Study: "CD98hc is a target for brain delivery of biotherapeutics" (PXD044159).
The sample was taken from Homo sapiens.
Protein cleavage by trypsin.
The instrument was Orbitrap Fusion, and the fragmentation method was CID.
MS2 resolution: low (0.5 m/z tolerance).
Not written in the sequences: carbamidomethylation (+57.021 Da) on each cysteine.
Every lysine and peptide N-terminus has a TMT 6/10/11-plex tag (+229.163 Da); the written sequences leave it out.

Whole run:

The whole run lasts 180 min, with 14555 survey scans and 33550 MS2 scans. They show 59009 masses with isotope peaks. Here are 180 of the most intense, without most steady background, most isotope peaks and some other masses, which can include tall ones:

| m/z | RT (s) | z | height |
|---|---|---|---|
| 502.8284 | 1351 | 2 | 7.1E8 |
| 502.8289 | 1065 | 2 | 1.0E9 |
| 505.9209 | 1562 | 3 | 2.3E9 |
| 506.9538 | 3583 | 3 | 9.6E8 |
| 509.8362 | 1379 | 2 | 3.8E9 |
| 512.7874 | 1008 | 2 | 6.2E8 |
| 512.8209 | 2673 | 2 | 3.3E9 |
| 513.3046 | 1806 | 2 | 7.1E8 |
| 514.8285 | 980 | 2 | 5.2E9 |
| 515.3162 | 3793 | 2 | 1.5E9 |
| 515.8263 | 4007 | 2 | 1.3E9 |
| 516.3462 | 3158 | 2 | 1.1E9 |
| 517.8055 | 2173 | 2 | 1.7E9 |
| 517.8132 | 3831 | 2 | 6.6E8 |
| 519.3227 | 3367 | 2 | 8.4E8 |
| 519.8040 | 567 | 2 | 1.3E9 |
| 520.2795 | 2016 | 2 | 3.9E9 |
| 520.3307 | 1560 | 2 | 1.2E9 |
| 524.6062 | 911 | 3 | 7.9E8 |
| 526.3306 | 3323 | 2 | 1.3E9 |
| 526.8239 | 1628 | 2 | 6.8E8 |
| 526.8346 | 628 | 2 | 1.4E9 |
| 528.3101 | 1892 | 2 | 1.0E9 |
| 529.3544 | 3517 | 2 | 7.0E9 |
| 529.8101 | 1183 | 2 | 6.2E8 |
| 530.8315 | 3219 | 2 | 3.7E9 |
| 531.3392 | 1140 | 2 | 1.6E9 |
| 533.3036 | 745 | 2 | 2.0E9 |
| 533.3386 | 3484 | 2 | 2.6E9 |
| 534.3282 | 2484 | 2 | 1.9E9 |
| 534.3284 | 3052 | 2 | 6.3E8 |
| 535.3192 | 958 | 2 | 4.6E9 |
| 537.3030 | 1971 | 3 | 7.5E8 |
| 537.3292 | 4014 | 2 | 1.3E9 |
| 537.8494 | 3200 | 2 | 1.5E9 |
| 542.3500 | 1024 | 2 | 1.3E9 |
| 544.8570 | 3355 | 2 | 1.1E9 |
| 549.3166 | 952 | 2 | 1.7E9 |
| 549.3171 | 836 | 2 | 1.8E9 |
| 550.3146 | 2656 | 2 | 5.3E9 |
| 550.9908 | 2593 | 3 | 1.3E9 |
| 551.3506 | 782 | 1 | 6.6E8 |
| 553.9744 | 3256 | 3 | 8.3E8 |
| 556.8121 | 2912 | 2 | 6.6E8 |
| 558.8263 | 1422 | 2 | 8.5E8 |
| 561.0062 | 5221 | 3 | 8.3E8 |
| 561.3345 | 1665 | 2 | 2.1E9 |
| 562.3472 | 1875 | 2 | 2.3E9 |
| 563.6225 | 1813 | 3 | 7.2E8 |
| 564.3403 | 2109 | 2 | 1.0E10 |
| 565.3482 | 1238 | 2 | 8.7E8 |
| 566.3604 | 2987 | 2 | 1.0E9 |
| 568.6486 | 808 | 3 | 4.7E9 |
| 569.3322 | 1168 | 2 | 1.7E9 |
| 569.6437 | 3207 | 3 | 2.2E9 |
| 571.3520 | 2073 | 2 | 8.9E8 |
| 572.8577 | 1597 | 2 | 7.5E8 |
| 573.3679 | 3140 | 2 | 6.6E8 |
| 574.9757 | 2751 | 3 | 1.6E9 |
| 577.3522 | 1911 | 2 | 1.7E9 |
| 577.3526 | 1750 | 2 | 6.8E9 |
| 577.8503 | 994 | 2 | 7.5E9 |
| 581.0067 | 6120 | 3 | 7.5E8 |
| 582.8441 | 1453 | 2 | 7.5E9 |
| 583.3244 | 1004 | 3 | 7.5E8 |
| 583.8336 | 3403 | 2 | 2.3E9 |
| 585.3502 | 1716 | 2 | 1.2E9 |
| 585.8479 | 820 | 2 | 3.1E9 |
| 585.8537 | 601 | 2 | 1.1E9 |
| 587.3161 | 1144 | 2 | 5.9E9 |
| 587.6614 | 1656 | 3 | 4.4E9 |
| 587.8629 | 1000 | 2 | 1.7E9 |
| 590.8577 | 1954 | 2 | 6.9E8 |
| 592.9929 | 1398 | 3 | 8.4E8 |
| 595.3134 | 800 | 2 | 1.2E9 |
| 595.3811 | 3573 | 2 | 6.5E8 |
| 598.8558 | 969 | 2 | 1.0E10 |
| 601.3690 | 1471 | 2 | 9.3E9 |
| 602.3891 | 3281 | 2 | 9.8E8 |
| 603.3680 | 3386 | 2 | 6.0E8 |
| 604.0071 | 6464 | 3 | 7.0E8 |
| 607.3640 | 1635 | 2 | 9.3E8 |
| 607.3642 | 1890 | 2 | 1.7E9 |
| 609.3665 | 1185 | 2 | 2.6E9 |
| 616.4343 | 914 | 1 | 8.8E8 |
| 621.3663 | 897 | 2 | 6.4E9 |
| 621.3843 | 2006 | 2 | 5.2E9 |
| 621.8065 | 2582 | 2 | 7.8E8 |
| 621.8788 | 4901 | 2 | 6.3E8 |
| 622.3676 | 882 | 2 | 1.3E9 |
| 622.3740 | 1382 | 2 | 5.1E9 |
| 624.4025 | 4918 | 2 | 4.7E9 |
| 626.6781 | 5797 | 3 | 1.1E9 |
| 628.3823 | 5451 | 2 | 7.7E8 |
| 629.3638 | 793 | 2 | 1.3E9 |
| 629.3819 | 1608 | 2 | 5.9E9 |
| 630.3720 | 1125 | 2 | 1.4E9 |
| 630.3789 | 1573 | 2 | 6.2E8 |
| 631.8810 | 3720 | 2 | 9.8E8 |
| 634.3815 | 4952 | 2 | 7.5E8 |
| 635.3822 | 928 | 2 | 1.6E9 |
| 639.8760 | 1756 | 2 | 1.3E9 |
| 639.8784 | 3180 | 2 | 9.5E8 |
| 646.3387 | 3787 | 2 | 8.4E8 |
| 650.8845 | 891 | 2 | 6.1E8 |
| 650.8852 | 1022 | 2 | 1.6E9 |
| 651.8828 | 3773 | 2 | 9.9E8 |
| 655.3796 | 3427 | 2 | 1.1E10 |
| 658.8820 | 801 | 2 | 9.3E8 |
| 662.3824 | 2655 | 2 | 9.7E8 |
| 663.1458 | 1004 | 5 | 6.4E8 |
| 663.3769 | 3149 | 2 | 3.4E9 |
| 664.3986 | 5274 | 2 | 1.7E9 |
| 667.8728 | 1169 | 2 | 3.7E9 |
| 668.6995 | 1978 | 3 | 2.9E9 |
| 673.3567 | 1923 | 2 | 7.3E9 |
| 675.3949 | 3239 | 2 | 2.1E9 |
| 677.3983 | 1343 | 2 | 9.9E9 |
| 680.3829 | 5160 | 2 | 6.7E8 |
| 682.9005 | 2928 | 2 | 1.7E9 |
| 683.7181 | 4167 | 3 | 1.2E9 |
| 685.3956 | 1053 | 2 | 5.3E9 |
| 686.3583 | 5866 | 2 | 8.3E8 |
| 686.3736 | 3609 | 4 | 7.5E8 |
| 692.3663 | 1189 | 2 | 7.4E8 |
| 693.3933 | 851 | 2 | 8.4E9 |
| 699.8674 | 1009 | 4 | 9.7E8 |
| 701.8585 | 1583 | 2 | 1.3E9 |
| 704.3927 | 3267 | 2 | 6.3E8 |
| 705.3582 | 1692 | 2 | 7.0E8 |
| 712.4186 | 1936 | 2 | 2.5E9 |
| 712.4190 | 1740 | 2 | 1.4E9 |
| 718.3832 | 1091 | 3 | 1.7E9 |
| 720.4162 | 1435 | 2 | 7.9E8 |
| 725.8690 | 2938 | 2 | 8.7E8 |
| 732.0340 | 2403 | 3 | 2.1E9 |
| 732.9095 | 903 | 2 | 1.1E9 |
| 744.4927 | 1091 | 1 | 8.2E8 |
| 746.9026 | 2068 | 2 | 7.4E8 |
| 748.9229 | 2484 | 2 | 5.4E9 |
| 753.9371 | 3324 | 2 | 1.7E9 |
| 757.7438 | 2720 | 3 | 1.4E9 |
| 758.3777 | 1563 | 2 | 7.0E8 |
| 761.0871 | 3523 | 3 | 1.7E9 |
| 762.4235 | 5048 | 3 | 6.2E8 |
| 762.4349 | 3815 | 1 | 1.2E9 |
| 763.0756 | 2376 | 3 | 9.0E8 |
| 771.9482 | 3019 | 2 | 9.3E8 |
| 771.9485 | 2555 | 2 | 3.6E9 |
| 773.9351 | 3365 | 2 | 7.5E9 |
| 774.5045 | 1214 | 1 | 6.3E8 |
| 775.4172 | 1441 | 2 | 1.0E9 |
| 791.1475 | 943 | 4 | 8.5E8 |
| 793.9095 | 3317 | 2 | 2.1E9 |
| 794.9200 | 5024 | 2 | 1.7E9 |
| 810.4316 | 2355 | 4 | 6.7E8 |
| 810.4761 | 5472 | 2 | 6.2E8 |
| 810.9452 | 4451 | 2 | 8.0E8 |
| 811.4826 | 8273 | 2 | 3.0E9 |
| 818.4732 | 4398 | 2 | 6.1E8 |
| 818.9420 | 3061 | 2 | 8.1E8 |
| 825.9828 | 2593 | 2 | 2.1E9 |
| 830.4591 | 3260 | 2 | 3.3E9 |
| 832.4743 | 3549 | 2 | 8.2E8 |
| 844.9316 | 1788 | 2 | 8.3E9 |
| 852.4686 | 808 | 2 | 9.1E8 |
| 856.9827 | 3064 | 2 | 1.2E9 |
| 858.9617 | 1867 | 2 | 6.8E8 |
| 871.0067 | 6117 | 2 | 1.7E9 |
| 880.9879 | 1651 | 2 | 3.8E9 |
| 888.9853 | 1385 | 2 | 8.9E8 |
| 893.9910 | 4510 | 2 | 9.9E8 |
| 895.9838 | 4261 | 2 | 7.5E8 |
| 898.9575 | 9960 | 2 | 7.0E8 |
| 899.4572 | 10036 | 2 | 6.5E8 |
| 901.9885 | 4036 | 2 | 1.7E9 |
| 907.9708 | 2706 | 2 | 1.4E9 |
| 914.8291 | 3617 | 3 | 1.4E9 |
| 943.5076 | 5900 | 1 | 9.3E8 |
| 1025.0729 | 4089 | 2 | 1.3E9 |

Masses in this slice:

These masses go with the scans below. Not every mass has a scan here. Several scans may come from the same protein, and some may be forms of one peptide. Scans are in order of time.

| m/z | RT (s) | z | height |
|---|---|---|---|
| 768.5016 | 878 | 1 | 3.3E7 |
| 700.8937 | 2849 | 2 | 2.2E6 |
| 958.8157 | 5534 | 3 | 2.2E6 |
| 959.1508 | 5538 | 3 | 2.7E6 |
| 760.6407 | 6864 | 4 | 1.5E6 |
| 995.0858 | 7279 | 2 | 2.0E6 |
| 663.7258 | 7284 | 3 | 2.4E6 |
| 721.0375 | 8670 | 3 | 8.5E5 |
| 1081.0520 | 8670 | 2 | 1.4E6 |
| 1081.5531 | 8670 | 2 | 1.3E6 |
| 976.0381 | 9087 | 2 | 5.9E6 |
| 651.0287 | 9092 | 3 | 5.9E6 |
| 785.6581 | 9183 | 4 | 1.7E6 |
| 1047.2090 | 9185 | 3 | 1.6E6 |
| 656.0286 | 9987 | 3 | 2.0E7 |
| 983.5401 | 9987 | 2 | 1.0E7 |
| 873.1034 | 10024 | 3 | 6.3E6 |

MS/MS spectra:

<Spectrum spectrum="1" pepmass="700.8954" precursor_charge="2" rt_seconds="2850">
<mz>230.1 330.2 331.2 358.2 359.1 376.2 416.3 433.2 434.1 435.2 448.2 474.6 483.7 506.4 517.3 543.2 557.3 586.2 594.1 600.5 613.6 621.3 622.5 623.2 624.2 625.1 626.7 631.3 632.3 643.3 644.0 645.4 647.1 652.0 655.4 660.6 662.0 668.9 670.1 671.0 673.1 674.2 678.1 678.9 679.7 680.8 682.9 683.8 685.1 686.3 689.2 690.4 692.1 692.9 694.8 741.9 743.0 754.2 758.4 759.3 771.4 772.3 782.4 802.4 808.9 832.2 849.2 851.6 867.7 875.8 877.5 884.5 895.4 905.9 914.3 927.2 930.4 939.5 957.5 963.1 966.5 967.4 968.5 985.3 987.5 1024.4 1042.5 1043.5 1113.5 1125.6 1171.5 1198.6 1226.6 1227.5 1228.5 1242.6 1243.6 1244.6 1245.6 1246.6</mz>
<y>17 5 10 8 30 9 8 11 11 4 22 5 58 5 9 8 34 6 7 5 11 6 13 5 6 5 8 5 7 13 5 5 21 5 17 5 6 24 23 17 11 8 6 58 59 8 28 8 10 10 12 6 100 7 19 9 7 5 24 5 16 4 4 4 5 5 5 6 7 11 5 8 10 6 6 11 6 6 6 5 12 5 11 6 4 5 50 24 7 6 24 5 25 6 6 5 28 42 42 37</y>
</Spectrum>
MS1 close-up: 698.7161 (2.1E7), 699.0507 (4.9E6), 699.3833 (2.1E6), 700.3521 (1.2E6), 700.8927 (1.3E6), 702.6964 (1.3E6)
Match: EGTLQHAFLR
Confidence: confident, 99%
Source protein: BOS complex subunit NCLN (NCLN, Q969V3)
Fragment annotation: 692.1 p-H2O++; 483.7 b7++; 1042.5 y9; 557.3 b8++; 359.1 b1; 1226.6 b9; 1043.5 y9 iso1; 758.4 b5; 448.2 b6++; 771.4 y6; 643.3 y5; 966.5 b7; 968.5 y8-NH3; 331.2 a1; 895.4 b6; 517.3 b3; 884.5 y7; 416.3 b2; 1113.5 b8; 1227.5 b9 iso1; 506.4 y4; 759.3 b5 iso1; 877.5 b6-H2O; 1198.6 a9; 772.3 y6 iso1; 435.2 y3

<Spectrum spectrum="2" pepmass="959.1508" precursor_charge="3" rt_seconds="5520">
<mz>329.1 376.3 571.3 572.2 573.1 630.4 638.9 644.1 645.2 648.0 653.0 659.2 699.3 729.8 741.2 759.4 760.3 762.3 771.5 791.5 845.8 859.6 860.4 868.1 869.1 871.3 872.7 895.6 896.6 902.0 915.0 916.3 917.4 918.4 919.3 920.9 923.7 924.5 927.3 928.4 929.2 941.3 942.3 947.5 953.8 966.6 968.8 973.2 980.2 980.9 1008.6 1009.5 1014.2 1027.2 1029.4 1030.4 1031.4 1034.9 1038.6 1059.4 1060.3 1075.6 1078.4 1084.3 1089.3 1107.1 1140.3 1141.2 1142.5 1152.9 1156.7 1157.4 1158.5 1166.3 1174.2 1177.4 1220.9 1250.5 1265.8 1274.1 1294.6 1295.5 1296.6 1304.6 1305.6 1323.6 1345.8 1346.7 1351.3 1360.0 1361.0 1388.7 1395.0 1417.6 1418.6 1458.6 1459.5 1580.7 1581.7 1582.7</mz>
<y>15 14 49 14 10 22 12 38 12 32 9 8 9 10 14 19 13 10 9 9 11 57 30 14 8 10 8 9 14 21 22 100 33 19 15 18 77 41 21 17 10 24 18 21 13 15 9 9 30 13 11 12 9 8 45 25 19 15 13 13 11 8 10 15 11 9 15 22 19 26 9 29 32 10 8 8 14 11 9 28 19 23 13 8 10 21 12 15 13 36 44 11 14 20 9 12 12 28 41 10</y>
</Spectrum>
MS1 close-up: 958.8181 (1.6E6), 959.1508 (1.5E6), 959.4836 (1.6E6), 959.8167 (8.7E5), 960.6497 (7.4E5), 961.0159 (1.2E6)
Match: VLESTPNNGYLYHQ[Deamidated]IGCCYK
Confidence: tentative, 40%
Alternative assignments: VLESTPNNGYLYHQIGCCYK via the M+1 peak, doubtful, 20%; VLESTPNN[Deamidated]GYLYHQIGCCYK, doubtful, 20%; none of these, doubtful, 20%
Source protein: Interferon-induced protein with tetratricopeptide repeats 3 (IFIT3, O14879), if the peptide is right
Fragment annotation (top candidate): 916.3 y5; 923.7 b14++; 859.6 b13++; 571.3 b3; 1029.4 y6; 917.4 y5 iso1; 1158.5 y7; 980.2 b15++; 1580.7 b12; 1274.1 y19++; 1152.9 y17++; 1030.4 y6 iso1; 1295.5 y8; 915.0 b14-H2O++; 1417.6 b11; 759.4 b5; 329.1 b1; 896.6 y12++; 376.3 y1; 572.2 b3 iso1; 868.1 y11++; 1296.6 y8 iso1; 1059.4 y15++; 1009.5 b16++; 1459.5 y9 iso1; 1458.6 y9; 1089.3 b17++; 1250.5 b19++; 729.8 y9++; 653.0 b10++; 1418.6 b11 iso1; 699.3 y3; 1304.6 b10

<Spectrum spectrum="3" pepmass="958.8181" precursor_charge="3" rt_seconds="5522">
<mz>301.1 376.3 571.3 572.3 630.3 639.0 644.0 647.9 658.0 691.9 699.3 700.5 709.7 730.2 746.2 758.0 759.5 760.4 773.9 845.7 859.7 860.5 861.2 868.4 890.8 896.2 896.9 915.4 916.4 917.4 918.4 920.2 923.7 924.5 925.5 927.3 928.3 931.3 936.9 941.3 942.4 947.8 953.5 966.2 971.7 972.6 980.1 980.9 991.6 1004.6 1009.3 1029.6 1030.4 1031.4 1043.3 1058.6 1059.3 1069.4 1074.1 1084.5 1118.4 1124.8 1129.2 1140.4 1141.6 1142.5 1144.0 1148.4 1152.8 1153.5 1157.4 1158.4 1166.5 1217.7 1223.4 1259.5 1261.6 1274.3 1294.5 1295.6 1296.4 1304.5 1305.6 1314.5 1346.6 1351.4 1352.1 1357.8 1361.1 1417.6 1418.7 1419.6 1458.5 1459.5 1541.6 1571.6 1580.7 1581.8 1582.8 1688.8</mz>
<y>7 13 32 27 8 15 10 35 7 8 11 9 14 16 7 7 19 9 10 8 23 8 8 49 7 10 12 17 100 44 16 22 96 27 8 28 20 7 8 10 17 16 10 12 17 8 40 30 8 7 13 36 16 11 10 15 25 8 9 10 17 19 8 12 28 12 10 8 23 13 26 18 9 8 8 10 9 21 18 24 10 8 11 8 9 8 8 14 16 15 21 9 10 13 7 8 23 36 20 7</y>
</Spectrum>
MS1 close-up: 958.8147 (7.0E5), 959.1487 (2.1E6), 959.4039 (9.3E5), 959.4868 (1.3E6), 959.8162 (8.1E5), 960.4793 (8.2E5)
Match: VLESTPNNGYLYHQIGCCYK
Confidence: confident, 99%
Source protein: Interferon-induced protein with tetratricopeptide repeats 3 (IFIT3, O14879)
Fragment annotation: 916.4 y5; 923.7 b14++; 917.4 y5 iso1; 980.1 b15++; 1029.6 y6; 647.9 y8++; 571.3 b3; 1141.6 b9; 1157.4 y7; 1580.7 b12; 1152.8 y17++; 859.7 b13++; 759.5 b5; 1158.4 y7 iso1; 1294.5 y8; 1030.4 y6 iso1; 1058.6 y15++; 1417.6 b11; 709.7 b11++; 376.3 y1; 1142.5 b9 iso1; 1140.4 y7-NH3; 699.3 y3; 644.0 b10-H2O++; 1084.5 b8; 896.2 y12++; 760.4 b5 iso1; 1304.5 b10; 301.1 a1

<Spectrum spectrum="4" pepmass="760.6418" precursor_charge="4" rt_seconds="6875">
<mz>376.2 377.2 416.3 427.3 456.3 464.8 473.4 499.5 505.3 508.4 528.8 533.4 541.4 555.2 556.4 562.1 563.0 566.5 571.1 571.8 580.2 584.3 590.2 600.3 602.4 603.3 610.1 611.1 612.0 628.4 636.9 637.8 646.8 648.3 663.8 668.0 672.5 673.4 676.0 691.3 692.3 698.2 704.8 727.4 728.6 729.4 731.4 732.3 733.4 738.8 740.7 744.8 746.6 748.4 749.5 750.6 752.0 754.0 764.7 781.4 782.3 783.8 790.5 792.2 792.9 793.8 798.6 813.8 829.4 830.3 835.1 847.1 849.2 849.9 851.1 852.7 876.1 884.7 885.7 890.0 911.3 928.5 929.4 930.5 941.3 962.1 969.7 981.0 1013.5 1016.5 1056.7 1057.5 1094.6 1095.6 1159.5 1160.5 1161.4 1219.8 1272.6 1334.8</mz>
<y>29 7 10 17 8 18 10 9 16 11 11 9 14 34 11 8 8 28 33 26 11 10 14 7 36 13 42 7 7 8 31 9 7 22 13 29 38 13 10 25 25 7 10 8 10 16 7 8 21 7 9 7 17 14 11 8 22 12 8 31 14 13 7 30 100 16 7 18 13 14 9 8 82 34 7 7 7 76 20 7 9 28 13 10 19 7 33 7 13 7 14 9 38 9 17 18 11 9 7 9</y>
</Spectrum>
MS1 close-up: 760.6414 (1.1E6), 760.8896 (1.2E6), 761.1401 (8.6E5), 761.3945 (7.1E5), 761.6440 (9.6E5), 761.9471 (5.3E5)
Match: PNNPEFSSGLAIAMYHLDNHPEK
Confidence: confident, 99%
Source protein: Interferon-induced protein with tetratricopeptide repeats 3 (IFIT3, O14879)
Fragment annotation: 792.9 y11++; 849.2 y12++; 884.7 y13++; 610.1 y8++; 672.5 b11++; 602.4 y3; 555.2 b3; 969.7 y15++; 636.9 b10++; 781.4 b5; 376.2 y1; 928.5 b6; 691.3 y9++; 941.3 y14++; 1159.5 b9; 427.3 y5++; 505.3 y2; 1056.7 y17++; 541.4 y7++; 782.3 b5 iso1; 603.3 y3 iso1; 929.4 b6 iso1; 1013.5 y16++; 556.4 b3 iso1; 1219.8 b20++; 1272.6 b10; 377.2 y1 iso1

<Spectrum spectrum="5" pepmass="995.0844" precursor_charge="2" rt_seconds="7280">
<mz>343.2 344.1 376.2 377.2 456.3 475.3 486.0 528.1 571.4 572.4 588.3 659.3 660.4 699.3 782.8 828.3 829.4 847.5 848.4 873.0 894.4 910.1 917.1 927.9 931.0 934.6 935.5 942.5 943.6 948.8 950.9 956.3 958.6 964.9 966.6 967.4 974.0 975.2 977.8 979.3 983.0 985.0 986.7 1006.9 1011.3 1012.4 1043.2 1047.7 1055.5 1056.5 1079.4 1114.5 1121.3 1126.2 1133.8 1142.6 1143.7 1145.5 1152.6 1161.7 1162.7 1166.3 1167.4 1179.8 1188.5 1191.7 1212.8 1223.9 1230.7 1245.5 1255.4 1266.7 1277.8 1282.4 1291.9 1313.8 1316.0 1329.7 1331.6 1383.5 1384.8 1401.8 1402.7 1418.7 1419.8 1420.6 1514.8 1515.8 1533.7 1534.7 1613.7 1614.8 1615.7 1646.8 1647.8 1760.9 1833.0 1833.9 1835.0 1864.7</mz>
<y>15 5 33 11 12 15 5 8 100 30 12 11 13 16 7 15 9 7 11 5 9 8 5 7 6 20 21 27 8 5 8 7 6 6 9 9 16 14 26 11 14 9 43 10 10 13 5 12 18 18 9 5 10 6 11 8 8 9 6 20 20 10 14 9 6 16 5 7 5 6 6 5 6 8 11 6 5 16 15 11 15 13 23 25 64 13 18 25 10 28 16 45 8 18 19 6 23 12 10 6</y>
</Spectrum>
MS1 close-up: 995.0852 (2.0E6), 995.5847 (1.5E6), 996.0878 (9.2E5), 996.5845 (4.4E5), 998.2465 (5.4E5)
Match: ILDQENLSSTALVK
Confidence: confident, 99%
Source protein: Actin filament-associated protein 1-like 2 (AFAP1L2, Q8N4X5)
Fragment annotation: 571.4 b3; 376.2 y1; 572.4 b3 iso1; 942.5 b6; 1515.8 y12-H2O; 1418.7 y11; 1161.7 y9; 934.6 y7; 1647.8 y13 iso1; 1055.5 b7; 1514.8 b12; 1646.8 y13; 699.3 b4; 1613.7 b13; 475.3 y2; 828.3 b5; 343.2 b1; 1047.7 y8; 588.3 y3; 456.3 b2; 377.2 y1 iso1; 659.3 y4; 1533.7 y12; 829.4 b5 iso1; 943.6 b6 iso1; 1142.6 b8; 847.5 y6; 1114.5 a8

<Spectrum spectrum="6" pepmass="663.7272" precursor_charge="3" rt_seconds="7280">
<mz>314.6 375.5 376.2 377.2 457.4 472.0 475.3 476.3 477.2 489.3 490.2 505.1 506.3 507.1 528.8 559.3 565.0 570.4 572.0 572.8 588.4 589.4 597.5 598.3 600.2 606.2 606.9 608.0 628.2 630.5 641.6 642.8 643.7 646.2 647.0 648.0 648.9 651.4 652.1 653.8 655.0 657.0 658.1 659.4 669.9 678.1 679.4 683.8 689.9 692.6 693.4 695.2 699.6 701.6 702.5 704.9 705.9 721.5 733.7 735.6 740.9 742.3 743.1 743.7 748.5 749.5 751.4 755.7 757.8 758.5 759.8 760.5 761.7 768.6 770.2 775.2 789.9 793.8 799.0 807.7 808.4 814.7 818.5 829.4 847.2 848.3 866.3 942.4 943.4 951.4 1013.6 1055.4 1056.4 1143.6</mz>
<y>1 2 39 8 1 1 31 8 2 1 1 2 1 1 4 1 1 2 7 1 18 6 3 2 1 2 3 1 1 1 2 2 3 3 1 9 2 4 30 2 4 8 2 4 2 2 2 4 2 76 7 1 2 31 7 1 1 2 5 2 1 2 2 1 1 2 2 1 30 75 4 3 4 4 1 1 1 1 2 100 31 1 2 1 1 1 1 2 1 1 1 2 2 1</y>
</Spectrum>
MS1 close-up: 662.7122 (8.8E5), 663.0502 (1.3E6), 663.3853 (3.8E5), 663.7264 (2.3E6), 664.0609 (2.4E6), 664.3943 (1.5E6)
Same neutral mass as scan 5, in a different charge state and at about the same time. Shared peaks include that scan's b7, y1, y2, y3 and y4.
Match: ILDQENLSSTALVK
Confidence: confident, 99%
Source protein: Actin filament-associated protein 1-like 2 (AFAP1L2, Q8N4X5)
Fragment annotation: 807.7 b13++; 692.6 b11-H2O++; 376.2 y1; 701.6 b11++; 475.3 y2; 757.8 b12++; 588.4 y3; 377.2 y1 iso1; 476.3 y2 iso1; 589.4 y3 iso1; 659.4 y4; 760.5 y5; 606.2 b9-H2O++; 1055.4 b7; 1056.4 b7 iso1

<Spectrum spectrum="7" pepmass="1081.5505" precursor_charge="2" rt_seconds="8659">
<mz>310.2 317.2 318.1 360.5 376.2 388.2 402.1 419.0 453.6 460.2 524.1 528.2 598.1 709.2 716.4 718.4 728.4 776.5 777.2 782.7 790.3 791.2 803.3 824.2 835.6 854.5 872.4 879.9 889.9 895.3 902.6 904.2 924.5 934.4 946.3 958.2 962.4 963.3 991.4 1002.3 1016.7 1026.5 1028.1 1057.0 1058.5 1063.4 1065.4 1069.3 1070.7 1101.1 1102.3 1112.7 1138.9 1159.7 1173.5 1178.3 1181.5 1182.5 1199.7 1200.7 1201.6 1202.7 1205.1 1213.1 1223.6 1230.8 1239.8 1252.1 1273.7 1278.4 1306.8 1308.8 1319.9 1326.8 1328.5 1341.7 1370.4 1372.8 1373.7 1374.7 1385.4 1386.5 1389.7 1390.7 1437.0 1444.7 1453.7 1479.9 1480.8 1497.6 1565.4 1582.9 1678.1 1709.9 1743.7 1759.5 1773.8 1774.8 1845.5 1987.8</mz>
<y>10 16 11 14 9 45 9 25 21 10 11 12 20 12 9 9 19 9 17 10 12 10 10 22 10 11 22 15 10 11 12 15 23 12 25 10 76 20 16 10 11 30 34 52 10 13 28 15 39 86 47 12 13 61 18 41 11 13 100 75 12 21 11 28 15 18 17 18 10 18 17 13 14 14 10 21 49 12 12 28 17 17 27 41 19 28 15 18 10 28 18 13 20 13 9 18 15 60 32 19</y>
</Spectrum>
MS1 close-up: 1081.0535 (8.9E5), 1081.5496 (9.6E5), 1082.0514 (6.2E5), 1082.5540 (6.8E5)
Match: SAPYQ[Deamidated]WPSPEAGIELMR
Confidence: leaning, 65%
Alternative assignments: none of these, doubtful, 35%
Source protein: Actin filament-associated protein 1-like 2 (AFAP1L2, Q8N4X5), if the peptide is right
Fragment annotation: 1199.7 y11; 1200.7 y11 iso1; 1774.8 y15; 388.2 b2; 1444.7 b11; 419.0 y3; 946.3 b6-NH3; 1987.8 b16; 777.2 b5; 317.2 b1; 718.4 y6; 1743.7 b14

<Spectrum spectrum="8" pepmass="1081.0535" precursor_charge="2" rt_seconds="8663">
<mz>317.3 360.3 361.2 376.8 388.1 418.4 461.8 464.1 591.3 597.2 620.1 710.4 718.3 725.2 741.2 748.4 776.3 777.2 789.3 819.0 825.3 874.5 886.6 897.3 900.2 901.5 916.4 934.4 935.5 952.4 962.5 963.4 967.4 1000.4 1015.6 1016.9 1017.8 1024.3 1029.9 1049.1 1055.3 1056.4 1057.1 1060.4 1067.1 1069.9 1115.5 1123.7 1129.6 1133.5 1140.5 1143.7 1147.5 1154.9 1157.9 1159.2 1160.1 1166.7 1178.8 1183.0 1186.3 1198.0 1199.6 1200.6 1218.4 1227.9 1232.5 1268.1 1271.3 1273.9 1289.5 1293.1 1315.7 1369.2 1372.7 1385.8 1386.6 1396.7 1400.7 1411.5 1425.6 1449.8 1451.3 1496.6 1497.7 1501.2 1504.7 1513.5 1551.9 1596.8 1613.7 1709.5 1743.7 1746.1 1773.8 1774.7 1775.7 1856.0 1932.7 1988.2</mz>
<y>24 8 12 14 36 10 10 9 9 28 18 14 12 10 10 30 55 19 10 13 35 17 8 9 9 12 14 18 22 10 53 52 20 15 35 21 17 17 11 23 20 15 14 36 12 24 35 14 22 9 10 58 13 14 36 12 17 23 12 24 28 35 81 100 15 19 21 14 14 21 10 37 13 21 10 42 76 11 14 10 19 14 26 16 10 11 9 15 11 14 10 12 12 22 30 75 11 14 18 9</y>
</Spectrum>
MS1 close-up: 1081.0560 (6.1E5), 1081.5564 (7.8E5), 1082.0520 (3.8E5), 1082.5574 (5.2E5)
Match: SAPYQWPSPEAGIELMR
Confidence: confident, 99%
Source protein: Actin filament-associated protein 1-like 2 (AFAP1L2, Q8N4X5)
Fragment annotation: 1199.6 y11; 776.3 b5; 962.5 b6; 1385.8 y12; 388.1 b2; 1015.6 y9; 748.4 a5 or y13-H2O++; 1773.8 y15; 317.3 b1; 777.2 b5 iso1; 1425.6 b11-H2O; 934.4 a6; 1856.0 b15; 1596.8 b13-NH3; 718.3 y6; 1372.7 b10; 789.3 y7; 1613.7 b13; 360.3 a2

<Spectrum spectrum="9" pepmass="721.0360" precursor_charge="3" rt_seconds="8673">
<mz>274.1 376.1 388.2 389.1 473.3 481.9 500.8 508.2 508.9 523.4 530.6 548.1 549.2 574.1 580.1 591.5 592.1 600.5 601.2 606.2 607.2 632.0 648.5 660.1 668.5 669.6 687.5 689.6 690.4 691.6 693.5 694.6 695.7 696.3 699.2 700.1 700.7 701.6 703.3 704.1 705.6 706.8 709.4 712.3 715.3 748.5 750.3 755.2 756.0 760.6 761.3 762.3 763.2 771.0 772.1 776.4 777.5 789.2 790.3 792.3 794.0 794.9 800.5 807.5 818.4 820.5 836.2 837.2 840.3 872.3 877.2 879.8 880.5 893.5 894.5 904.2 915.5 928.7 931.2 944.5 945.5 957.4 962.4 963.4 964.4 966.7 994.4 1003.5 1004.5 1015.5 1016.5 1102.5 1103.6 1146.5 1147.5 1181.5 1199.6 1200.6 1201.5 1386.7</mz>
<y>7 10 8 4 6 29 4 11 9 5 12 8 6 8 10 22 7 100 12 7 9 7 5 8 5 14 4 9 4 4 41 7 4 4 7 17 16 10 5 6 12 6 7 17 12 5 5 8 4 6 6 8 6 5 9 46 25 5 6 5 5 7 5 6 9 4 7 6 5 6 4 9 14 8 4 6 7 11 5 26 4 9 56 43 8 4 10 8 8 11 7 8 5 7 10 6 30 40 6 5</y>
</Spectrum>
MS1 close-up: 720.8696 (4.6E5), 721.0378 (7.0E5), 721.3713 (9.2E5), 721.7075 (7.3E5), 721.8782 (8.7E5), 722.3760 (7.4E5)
Same neutral mass as scan 8, in a different charge state and at about the same time. The peaks in common include that scan's b2, b5, b6, y9 and y11.
Match: SAPYQWPSPEAGIELMR
Confidence: confident, 99%
Source protein: Actin filament-associated protein 1-like 2 (AFAP1L2, Q8N4X5)
Fragment annotation: 600.5 y11++; 962.4 b6; 776.4 b5; 963.4 b6 iso1; 693.5 y12++; 1199.6 y11; 944.5 b6-H2O; 777.5 b5 iso1; 591.5 y11-H2O++; 715.3 p-H2O+++; 1015.5 y9; 508.2 y9++; 928.7 b15++; 994.4 b16++; 388.2 b2; 548.1 y4; 1102.5 y10; 1016.5 y9 iso1; 1146.5 b8; 807.5 b13++; 1103.6 y10 iso1; 945.5 b6-H2O iso1

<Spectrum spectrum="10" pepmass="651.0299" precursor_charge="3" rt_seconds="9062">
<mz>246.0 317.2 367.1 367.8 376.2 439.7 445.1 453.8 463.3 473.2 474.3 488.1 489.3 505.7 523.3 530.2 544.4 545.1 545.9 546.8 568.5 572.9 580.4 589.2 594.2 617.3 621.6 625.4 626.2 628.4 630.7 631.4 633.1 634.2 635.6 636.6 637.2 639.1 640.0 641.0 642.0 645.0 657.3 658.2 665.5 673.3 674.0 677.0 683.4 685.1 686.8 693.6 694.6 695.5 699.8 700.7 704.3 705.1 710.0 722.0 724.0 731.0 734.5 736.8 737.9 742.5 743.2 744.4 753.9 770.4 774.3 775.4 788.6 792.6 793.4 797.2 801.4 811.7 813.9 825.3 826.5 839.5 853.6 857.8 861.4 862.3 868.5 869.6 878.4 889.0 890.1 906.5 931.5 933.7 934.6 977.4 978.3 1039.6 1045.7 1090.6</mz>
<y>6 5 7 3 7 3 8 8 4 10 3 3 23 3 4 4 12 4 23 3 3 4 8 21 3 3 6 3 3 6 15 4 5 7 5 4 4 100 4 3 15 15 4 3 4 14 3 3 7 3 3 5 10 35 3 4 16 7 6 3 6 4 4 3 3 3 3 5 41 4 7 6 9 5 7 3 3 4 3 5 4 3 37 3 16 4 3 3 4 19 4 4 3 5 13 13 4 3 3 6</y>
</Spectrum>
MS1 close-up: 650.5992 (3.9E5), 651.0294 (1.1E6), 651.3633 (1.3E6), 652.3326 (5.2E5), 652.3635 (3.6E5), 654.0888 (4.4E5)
Match: VYDSVLALSTEVQAAR
Confidence: confident, 99%
Source protein: Claudin-5 (CLDN5, O00501)
Fragment annotation: 753.9 b12++; 853.6 b14++; 695.5 b11-H2O++; 545.9 b8++; 489.3 b7++; 589.2 b9++ or b3-H2O; 889.0 b15++; 704.3 b11++; 861.4 y8; 630.7 b10-H2O++; 645.0 p-H2O+++; 673.3 y6; 977.4 b7; 544.4 y5; 445.1 y4; 793.4 b5; 774.3 y7; 246.0 y2; 1090.6 b8; 317.2 y3; 906.5 b6; 862.3 y8 iso1; 978.3 b7 iso1; 1045.7 y10

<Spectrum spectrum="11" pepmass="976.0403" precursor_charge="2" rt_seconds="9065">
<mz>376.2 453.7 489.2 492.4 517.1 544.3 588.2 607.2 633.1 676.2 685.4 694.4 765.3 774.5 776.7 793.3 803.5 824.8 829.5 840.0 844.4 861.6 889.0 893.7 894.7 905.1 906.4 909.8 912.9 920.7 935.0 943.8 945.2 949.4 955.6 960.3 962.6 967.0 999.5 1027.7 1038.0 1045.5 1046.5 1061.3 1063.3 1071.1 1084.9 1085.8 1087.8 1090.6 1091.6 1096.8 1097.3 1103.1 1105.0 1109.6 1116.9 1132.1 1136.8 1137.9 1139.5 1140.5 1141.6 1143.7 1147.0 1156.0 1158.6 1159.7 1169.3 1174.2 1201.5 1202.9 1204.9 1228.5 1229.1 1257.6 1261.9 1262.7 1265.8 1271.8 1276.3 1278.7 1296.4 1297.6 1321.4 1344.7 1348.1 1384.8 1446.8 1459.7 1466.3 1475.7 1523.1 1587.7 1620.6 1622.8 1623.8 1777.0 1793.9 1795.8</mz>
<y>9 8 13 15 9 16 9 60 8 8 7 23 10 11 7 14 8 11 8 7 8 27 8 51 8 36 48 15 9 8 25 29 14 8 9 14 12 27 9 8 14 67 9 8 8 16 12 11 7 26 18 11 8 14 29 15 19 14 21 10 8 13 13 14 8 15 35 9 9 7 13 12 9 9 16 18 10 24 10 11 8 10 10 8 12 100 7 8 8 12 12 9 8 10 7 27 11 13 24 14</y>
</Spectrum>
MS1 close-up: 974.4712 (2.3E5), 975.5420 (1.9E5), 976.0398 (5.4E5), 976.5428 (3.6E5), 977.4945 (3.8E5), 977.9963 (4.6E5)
The same neutral mass as scan 10, at another charge and at about the same time. The peaks in common include that scan's b5, b6, b8, y5, y7 and y10.
Match: VYDSVLALSTEVQAAR
Confidence: confident, 99%
Source protein: Claudin-5 (CLDN5, O00501)
Fragment annotation: 1344.7 y13; 1045.5 y10; 607.2 b3; 906.4 b6; 1158.6 y11; 967.0 p-H2O++; 1622.8 y15; 1090.6 b8; 694.4 b4; 1257.6 y12; 1091.6 b8 iso1; 544.3 y5; 793.3 b5; 1141.6 y11-NH3; 1777.0 b15; 1459.7 y14; 774.5 y7; 1623.8 y15 iso1; 1278.7 b10; 1046.5 y10 iso1; 844.4 y8-NH3; 676.2 b4-H2O; 949.4 a7

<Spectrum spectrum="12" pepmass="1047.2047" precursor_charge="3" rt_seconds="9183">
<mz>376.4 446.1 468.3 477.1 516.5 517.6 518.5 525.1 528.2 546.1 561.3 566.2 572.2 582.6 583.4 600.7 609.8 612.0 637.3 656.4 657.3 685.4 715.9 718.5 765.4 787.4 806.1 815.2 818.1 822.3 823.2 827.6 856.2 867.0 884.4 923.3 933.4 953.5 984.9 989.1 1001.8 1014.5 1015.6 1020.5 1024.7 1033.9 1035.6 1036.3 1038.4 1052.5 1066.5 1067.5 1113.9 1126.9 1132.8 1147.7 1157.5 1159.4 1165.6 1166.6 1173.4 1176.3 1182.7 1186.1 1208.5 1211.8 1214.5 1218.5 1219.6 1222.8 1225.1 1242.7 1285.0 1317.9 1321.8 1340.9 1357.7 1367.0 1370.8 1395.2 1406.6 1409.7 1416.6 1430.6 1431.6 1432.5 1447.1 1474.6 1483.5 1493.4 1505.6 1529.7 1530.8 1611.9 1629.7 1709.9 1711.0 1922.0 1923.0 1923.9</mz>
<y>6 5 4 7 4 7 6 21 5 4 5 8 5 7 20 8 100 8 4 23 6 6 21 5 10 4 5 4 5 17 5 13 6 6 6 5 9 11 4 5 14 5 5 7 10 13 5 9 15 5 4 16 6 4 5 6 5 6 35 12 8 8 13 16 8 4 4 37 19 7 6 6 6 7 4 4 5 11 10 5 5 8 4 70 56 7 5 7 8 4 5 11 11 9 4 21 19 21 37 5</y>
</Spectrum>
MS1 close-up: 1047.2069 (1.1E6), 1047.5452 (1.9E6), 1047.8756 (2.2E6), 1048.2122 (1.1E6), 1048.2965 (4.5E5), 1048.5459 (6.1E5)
Match: VAQQPLSLVGCEVVPDPSPDHLYSFR
Confidence: confident, 99%
Source protein: Actin filament-associated protein 1-like 2 (AFAP1L2, Q8N4X5)
Fragment annotation: 609.8 y10++; 1430.6 y12; 1431.6 y12 iso1; 1218.5 y10; 1165.6 b9; 656.4 b4; 1922.0 b16; 715.9 y12++; 1709.9 b14; 583.4 b9++; 1219.6 y10 iso1; 1711.0 b14 iso1; 822.3 y6; 1166.6 b9 iso1; 1530.8 y13 iso1; 1529.7 y13; 953.5 b7; 765.4 y13++; 1370.8 y24++; 612.0 b10++; 1409.7 b24++; 1222.8 b10; 657.3 b4 iso1; 1147.7 b9-H2O; 1242.7 y22++; 685.4 y5; 561.3 y9++; 823.2 y6 iso1; 572.2 y4; 528.2 b3; 1066.5 b8

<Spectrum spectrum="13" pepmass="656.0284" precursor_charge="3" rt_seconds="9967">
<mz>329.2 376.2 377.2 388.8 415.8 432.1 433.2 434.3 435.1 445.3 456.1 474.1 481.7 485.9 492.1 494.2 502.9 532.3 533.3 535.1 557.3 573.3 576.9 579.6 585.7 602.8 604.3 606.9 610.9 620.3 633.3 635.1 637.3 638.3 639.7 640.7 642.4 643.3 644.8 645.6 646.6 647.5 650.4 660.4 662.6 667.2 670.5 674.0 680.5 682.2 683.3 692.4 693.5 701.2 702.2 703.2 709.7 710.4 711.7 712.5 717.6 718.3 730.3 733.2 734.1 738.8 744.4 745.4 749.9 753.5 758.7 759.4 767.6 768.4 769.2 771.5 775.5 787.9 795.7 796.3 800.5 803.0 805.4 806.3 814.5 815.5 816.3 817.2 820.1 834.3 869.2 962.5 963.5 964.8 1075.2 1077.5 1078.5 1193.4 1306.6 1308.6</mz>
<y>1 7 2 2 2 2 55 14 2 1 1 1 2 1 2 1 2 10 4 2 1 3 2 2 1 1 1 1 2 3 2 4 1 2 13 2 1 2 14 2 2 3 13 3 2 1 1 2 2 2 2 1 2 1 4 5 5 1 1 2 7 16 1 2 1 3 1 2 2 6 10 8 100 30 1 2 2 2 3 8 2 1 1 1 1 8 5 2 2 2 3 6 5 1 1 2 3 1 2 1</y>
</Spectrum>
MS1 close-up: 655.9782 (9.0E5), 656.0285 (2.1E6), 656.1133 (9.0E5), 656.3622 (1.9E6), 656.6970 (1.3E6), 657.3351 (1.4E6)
Match: VIMELFDNDQVGK
Confidence: confident, 99%
Source protein: Myoferlin (MYOF, Q9NZM1)
Fragment annotation: 767.6 b11++; 433.2 y2; 718.3 b10++; 434.3 y2 iso1; 644.8 b9-H2O++; 758.7 b11-H2O++; 532.3 y3; 815.5 b5; 376.2 y1; 962.5 b6; 816.3 b5 iso1; 533.3 y3 iso1; 702.2 b4; 573.3 b3; 660.4 y4; 1077.5 b7; 502.9 y7++; 377.2 y1 iso1

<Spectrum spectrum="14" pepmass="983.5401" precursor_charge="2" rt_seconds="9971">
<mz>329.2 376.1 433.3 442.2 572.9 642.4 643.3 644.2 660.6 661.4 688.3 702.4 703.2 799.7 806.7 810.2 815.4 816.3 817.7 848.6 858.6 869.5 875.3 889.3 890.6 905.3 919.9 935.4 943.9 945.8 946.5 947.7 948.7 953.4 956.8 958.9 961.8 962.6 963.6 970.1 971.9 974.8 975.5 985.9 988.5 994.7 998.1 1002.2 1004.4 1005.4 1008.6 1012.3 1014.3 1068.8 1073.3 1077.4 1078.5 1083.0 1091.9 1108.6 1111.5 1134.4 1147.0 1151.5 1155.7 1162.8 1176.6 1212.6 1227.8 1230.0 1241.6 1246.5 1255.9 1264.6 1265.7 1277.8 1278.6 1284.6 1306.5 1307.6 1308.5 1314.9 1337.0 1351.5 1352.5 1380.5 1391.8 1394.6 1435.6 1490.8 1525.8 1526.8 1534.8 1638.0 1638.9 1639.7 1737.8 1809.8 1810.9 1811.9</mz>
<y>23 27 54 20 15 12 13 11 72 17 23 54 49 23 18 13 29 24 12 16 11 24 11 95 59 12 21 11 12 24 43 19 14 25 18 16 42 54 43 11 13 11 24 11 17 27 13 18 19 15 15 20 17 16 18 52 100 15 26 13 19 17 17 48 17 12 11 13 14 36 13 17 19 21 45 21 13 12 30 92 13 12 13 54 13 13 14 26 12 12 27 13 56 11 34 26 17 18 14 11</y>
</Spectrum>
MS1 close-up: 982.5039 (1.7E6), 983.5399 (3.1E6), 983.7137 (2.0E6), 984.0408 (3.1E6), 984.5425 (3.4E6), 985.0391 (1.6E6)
The same neutral mass as scan 13, at another charge and at about the same time. The peaks in common include that scan's b4, b5, b6, b7, y1, y2 and y4.
Match: VIMELFDNDQVGK
Confidence: confident, 99%
Source protein: Myoferlin (MYOF, Q9NZM1)
Fragment annotation: 889.3 y6; 660.6 y4; 702.4 b4; 962.6 b6; 433.3 y2; 1077.4 b7; 1151.5 y8; 1306.5 b9; 815.4 b5; 376.1 y1; 329.2 b1; 1264.6 y9; 442.2 b2; 1004.4 y7; 1005.4 y7 iso1; 643.3 y4-NH3; 642.4 y4-H2O; 974.8 p-H2O++; 1638.0 y12

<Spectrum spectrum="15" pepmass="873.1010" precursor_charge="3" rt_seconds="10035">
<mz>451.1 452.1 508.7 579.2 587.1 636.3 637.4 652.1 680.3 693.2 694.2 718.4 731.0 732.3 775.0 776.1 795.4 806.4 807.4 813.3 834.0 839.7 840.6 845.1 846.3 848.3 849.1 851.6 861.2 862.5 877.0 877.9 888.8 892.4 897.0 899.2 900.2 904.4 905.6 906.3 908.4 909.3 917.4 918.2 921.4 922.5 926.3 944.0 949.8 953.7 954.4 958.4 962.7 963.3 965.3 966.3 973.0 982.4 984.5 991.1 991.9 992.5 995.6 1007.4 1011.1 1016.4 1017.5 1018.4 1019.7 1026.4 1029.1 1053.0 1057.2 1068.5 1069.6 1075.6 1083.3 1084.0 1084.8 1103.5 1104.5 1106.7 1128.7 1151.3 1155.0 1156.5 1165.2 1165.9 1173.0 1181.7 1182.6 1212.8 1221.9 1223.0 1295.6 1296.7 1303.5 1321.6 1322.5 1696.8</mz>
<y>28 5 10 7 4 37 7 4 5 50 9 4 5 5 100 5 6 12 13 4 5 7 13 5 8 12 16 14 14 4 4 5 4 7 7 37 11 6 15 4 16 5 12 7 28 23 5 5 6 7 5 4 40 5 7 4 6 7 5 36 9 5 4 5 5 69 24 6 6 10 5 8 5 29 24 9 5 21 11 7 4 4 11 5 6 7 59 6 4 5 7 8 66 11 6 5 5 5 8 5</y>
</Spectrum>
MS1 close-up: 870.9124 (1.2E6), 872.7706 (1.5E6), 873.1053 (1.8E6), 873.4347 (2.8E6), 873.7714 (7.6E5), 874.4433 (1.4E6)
Match: AQSSQDAVSSMNLFDLGGQYLR via the M+1 peak
Confidence: leaning, 75%
Alternative assignments: AQSSQDAVSSMNLFDLGGQ[Deamidated]YLR, doubtful, 10%; none of these, doubtful, 15%
Source protein: Poly(U)-binding-splicing factor PUF60 (PUF60, Q9UHX1)
Fragment annotation (top candidate): 775.0 b13++; 1016.4 b8; 1221.9 b21++; 1165.2 b20++; 693.2 y6; 962.7 b16++; 636.3 y5; 991.1 b17++; 1068.5 y9; 921.4 y8; 451.1 y3; 1017.5 b8 iso1; 1069.6 y9 iso1; 1084.0 b19++; 848.3 b14++; 917.4 b7; 806.4 y7; 508.7 b8++; 694.2 y6 iso1; 846.3 b6; 1103.5 b9; 579.2 y4; 918.2 b7 iso1; 637.4 y5 iso1; 1295.6 y11; 904.4 y8-NH3; 1007.4 y18++; 1181.7 y10; 1296.7 y11 iso1; 1303.5 b11-H2O; 452.1 y3 iso1; 1321.6 b11; 718.4 b12++; 1104.5 b9 iso1

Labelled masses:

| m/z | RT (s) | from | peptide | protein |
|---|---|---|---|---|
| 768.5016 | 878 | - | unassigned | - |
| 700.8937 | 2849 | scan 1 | EGTLQHAFLR | NCLN |
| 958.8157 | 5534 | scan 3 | VLESTPNNGYLYHQIGCCYK | IFIT3 |
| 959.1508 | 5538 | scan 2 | VLESTPNNGYLYHQ[Deamidated]IGCCYK (only a guess) | IFIT3, if the peptide is right |
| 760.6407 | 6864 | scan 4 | PNNPEFSSGLAIAMYHLDNHPEK | IFIT3 |
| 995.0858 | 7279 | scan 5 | ILDQENLSSTALVK | AFAP1L2 |
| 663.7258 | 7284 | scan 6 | ILDQENLSSTALVK | AFAP1L2 |
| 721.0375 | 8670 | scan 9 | SAPYQWPSPEAGIELMR | AFAP1L2 |
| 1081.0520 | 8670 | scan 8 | SAPYQWPSPEAGIELMR | AFAP1L2 |
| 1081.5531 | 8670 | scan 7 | SAPYQ[Deamidated]WPSPEAGIELMR (uncertain) | AFAP1L2, if the peptide is right |
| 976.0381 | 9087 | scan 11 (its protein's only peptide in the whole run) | VYDSVLALSTEVQAAR | CLDN5 (rests on one peptide) |
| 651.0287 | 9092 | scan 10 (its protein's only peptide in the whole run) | VYDSVLALSTEVQAAR | CLDN5 (rests on one peptide) |
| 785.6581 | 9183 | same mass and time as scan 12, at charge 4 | VAQQPLSLVGCEVVPDPSPDHLYSFR | AFAP1L2 |
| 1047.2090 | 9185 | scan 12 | VAQQPLSLVGCEVVPDPSPDHLYSFR | AFAP1L2 |
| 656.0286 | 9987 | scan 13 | VIMELFDNDQVGK | MYOF |
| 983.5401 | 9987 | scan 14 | VIMELFDNDQVGK | MYOF |
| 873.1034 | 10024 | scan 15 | AQSSQDAVSSMNLFDLGGQYLR via the M+1 peak (modification uncertain) | PUF60 |

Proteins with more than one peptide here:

- Scans 3 and 4: 2 peptides of Interferon-induced protein with tetratricopeptide repeats 3 (IFIT3, O14879). These scans cover residues 167-189 and 267-286 of its 490 residues. Scan 2 may belong here too.
- Scans 5, 6, 8, 9 and 12: 3 peptides of Actin filament-associated protein 1-like 2 (AFAP1L2, Q8N4X5). These scans cover residues 20-33, 158-174 and 391-416 of its 818 residues. Scan 7 may belong here too.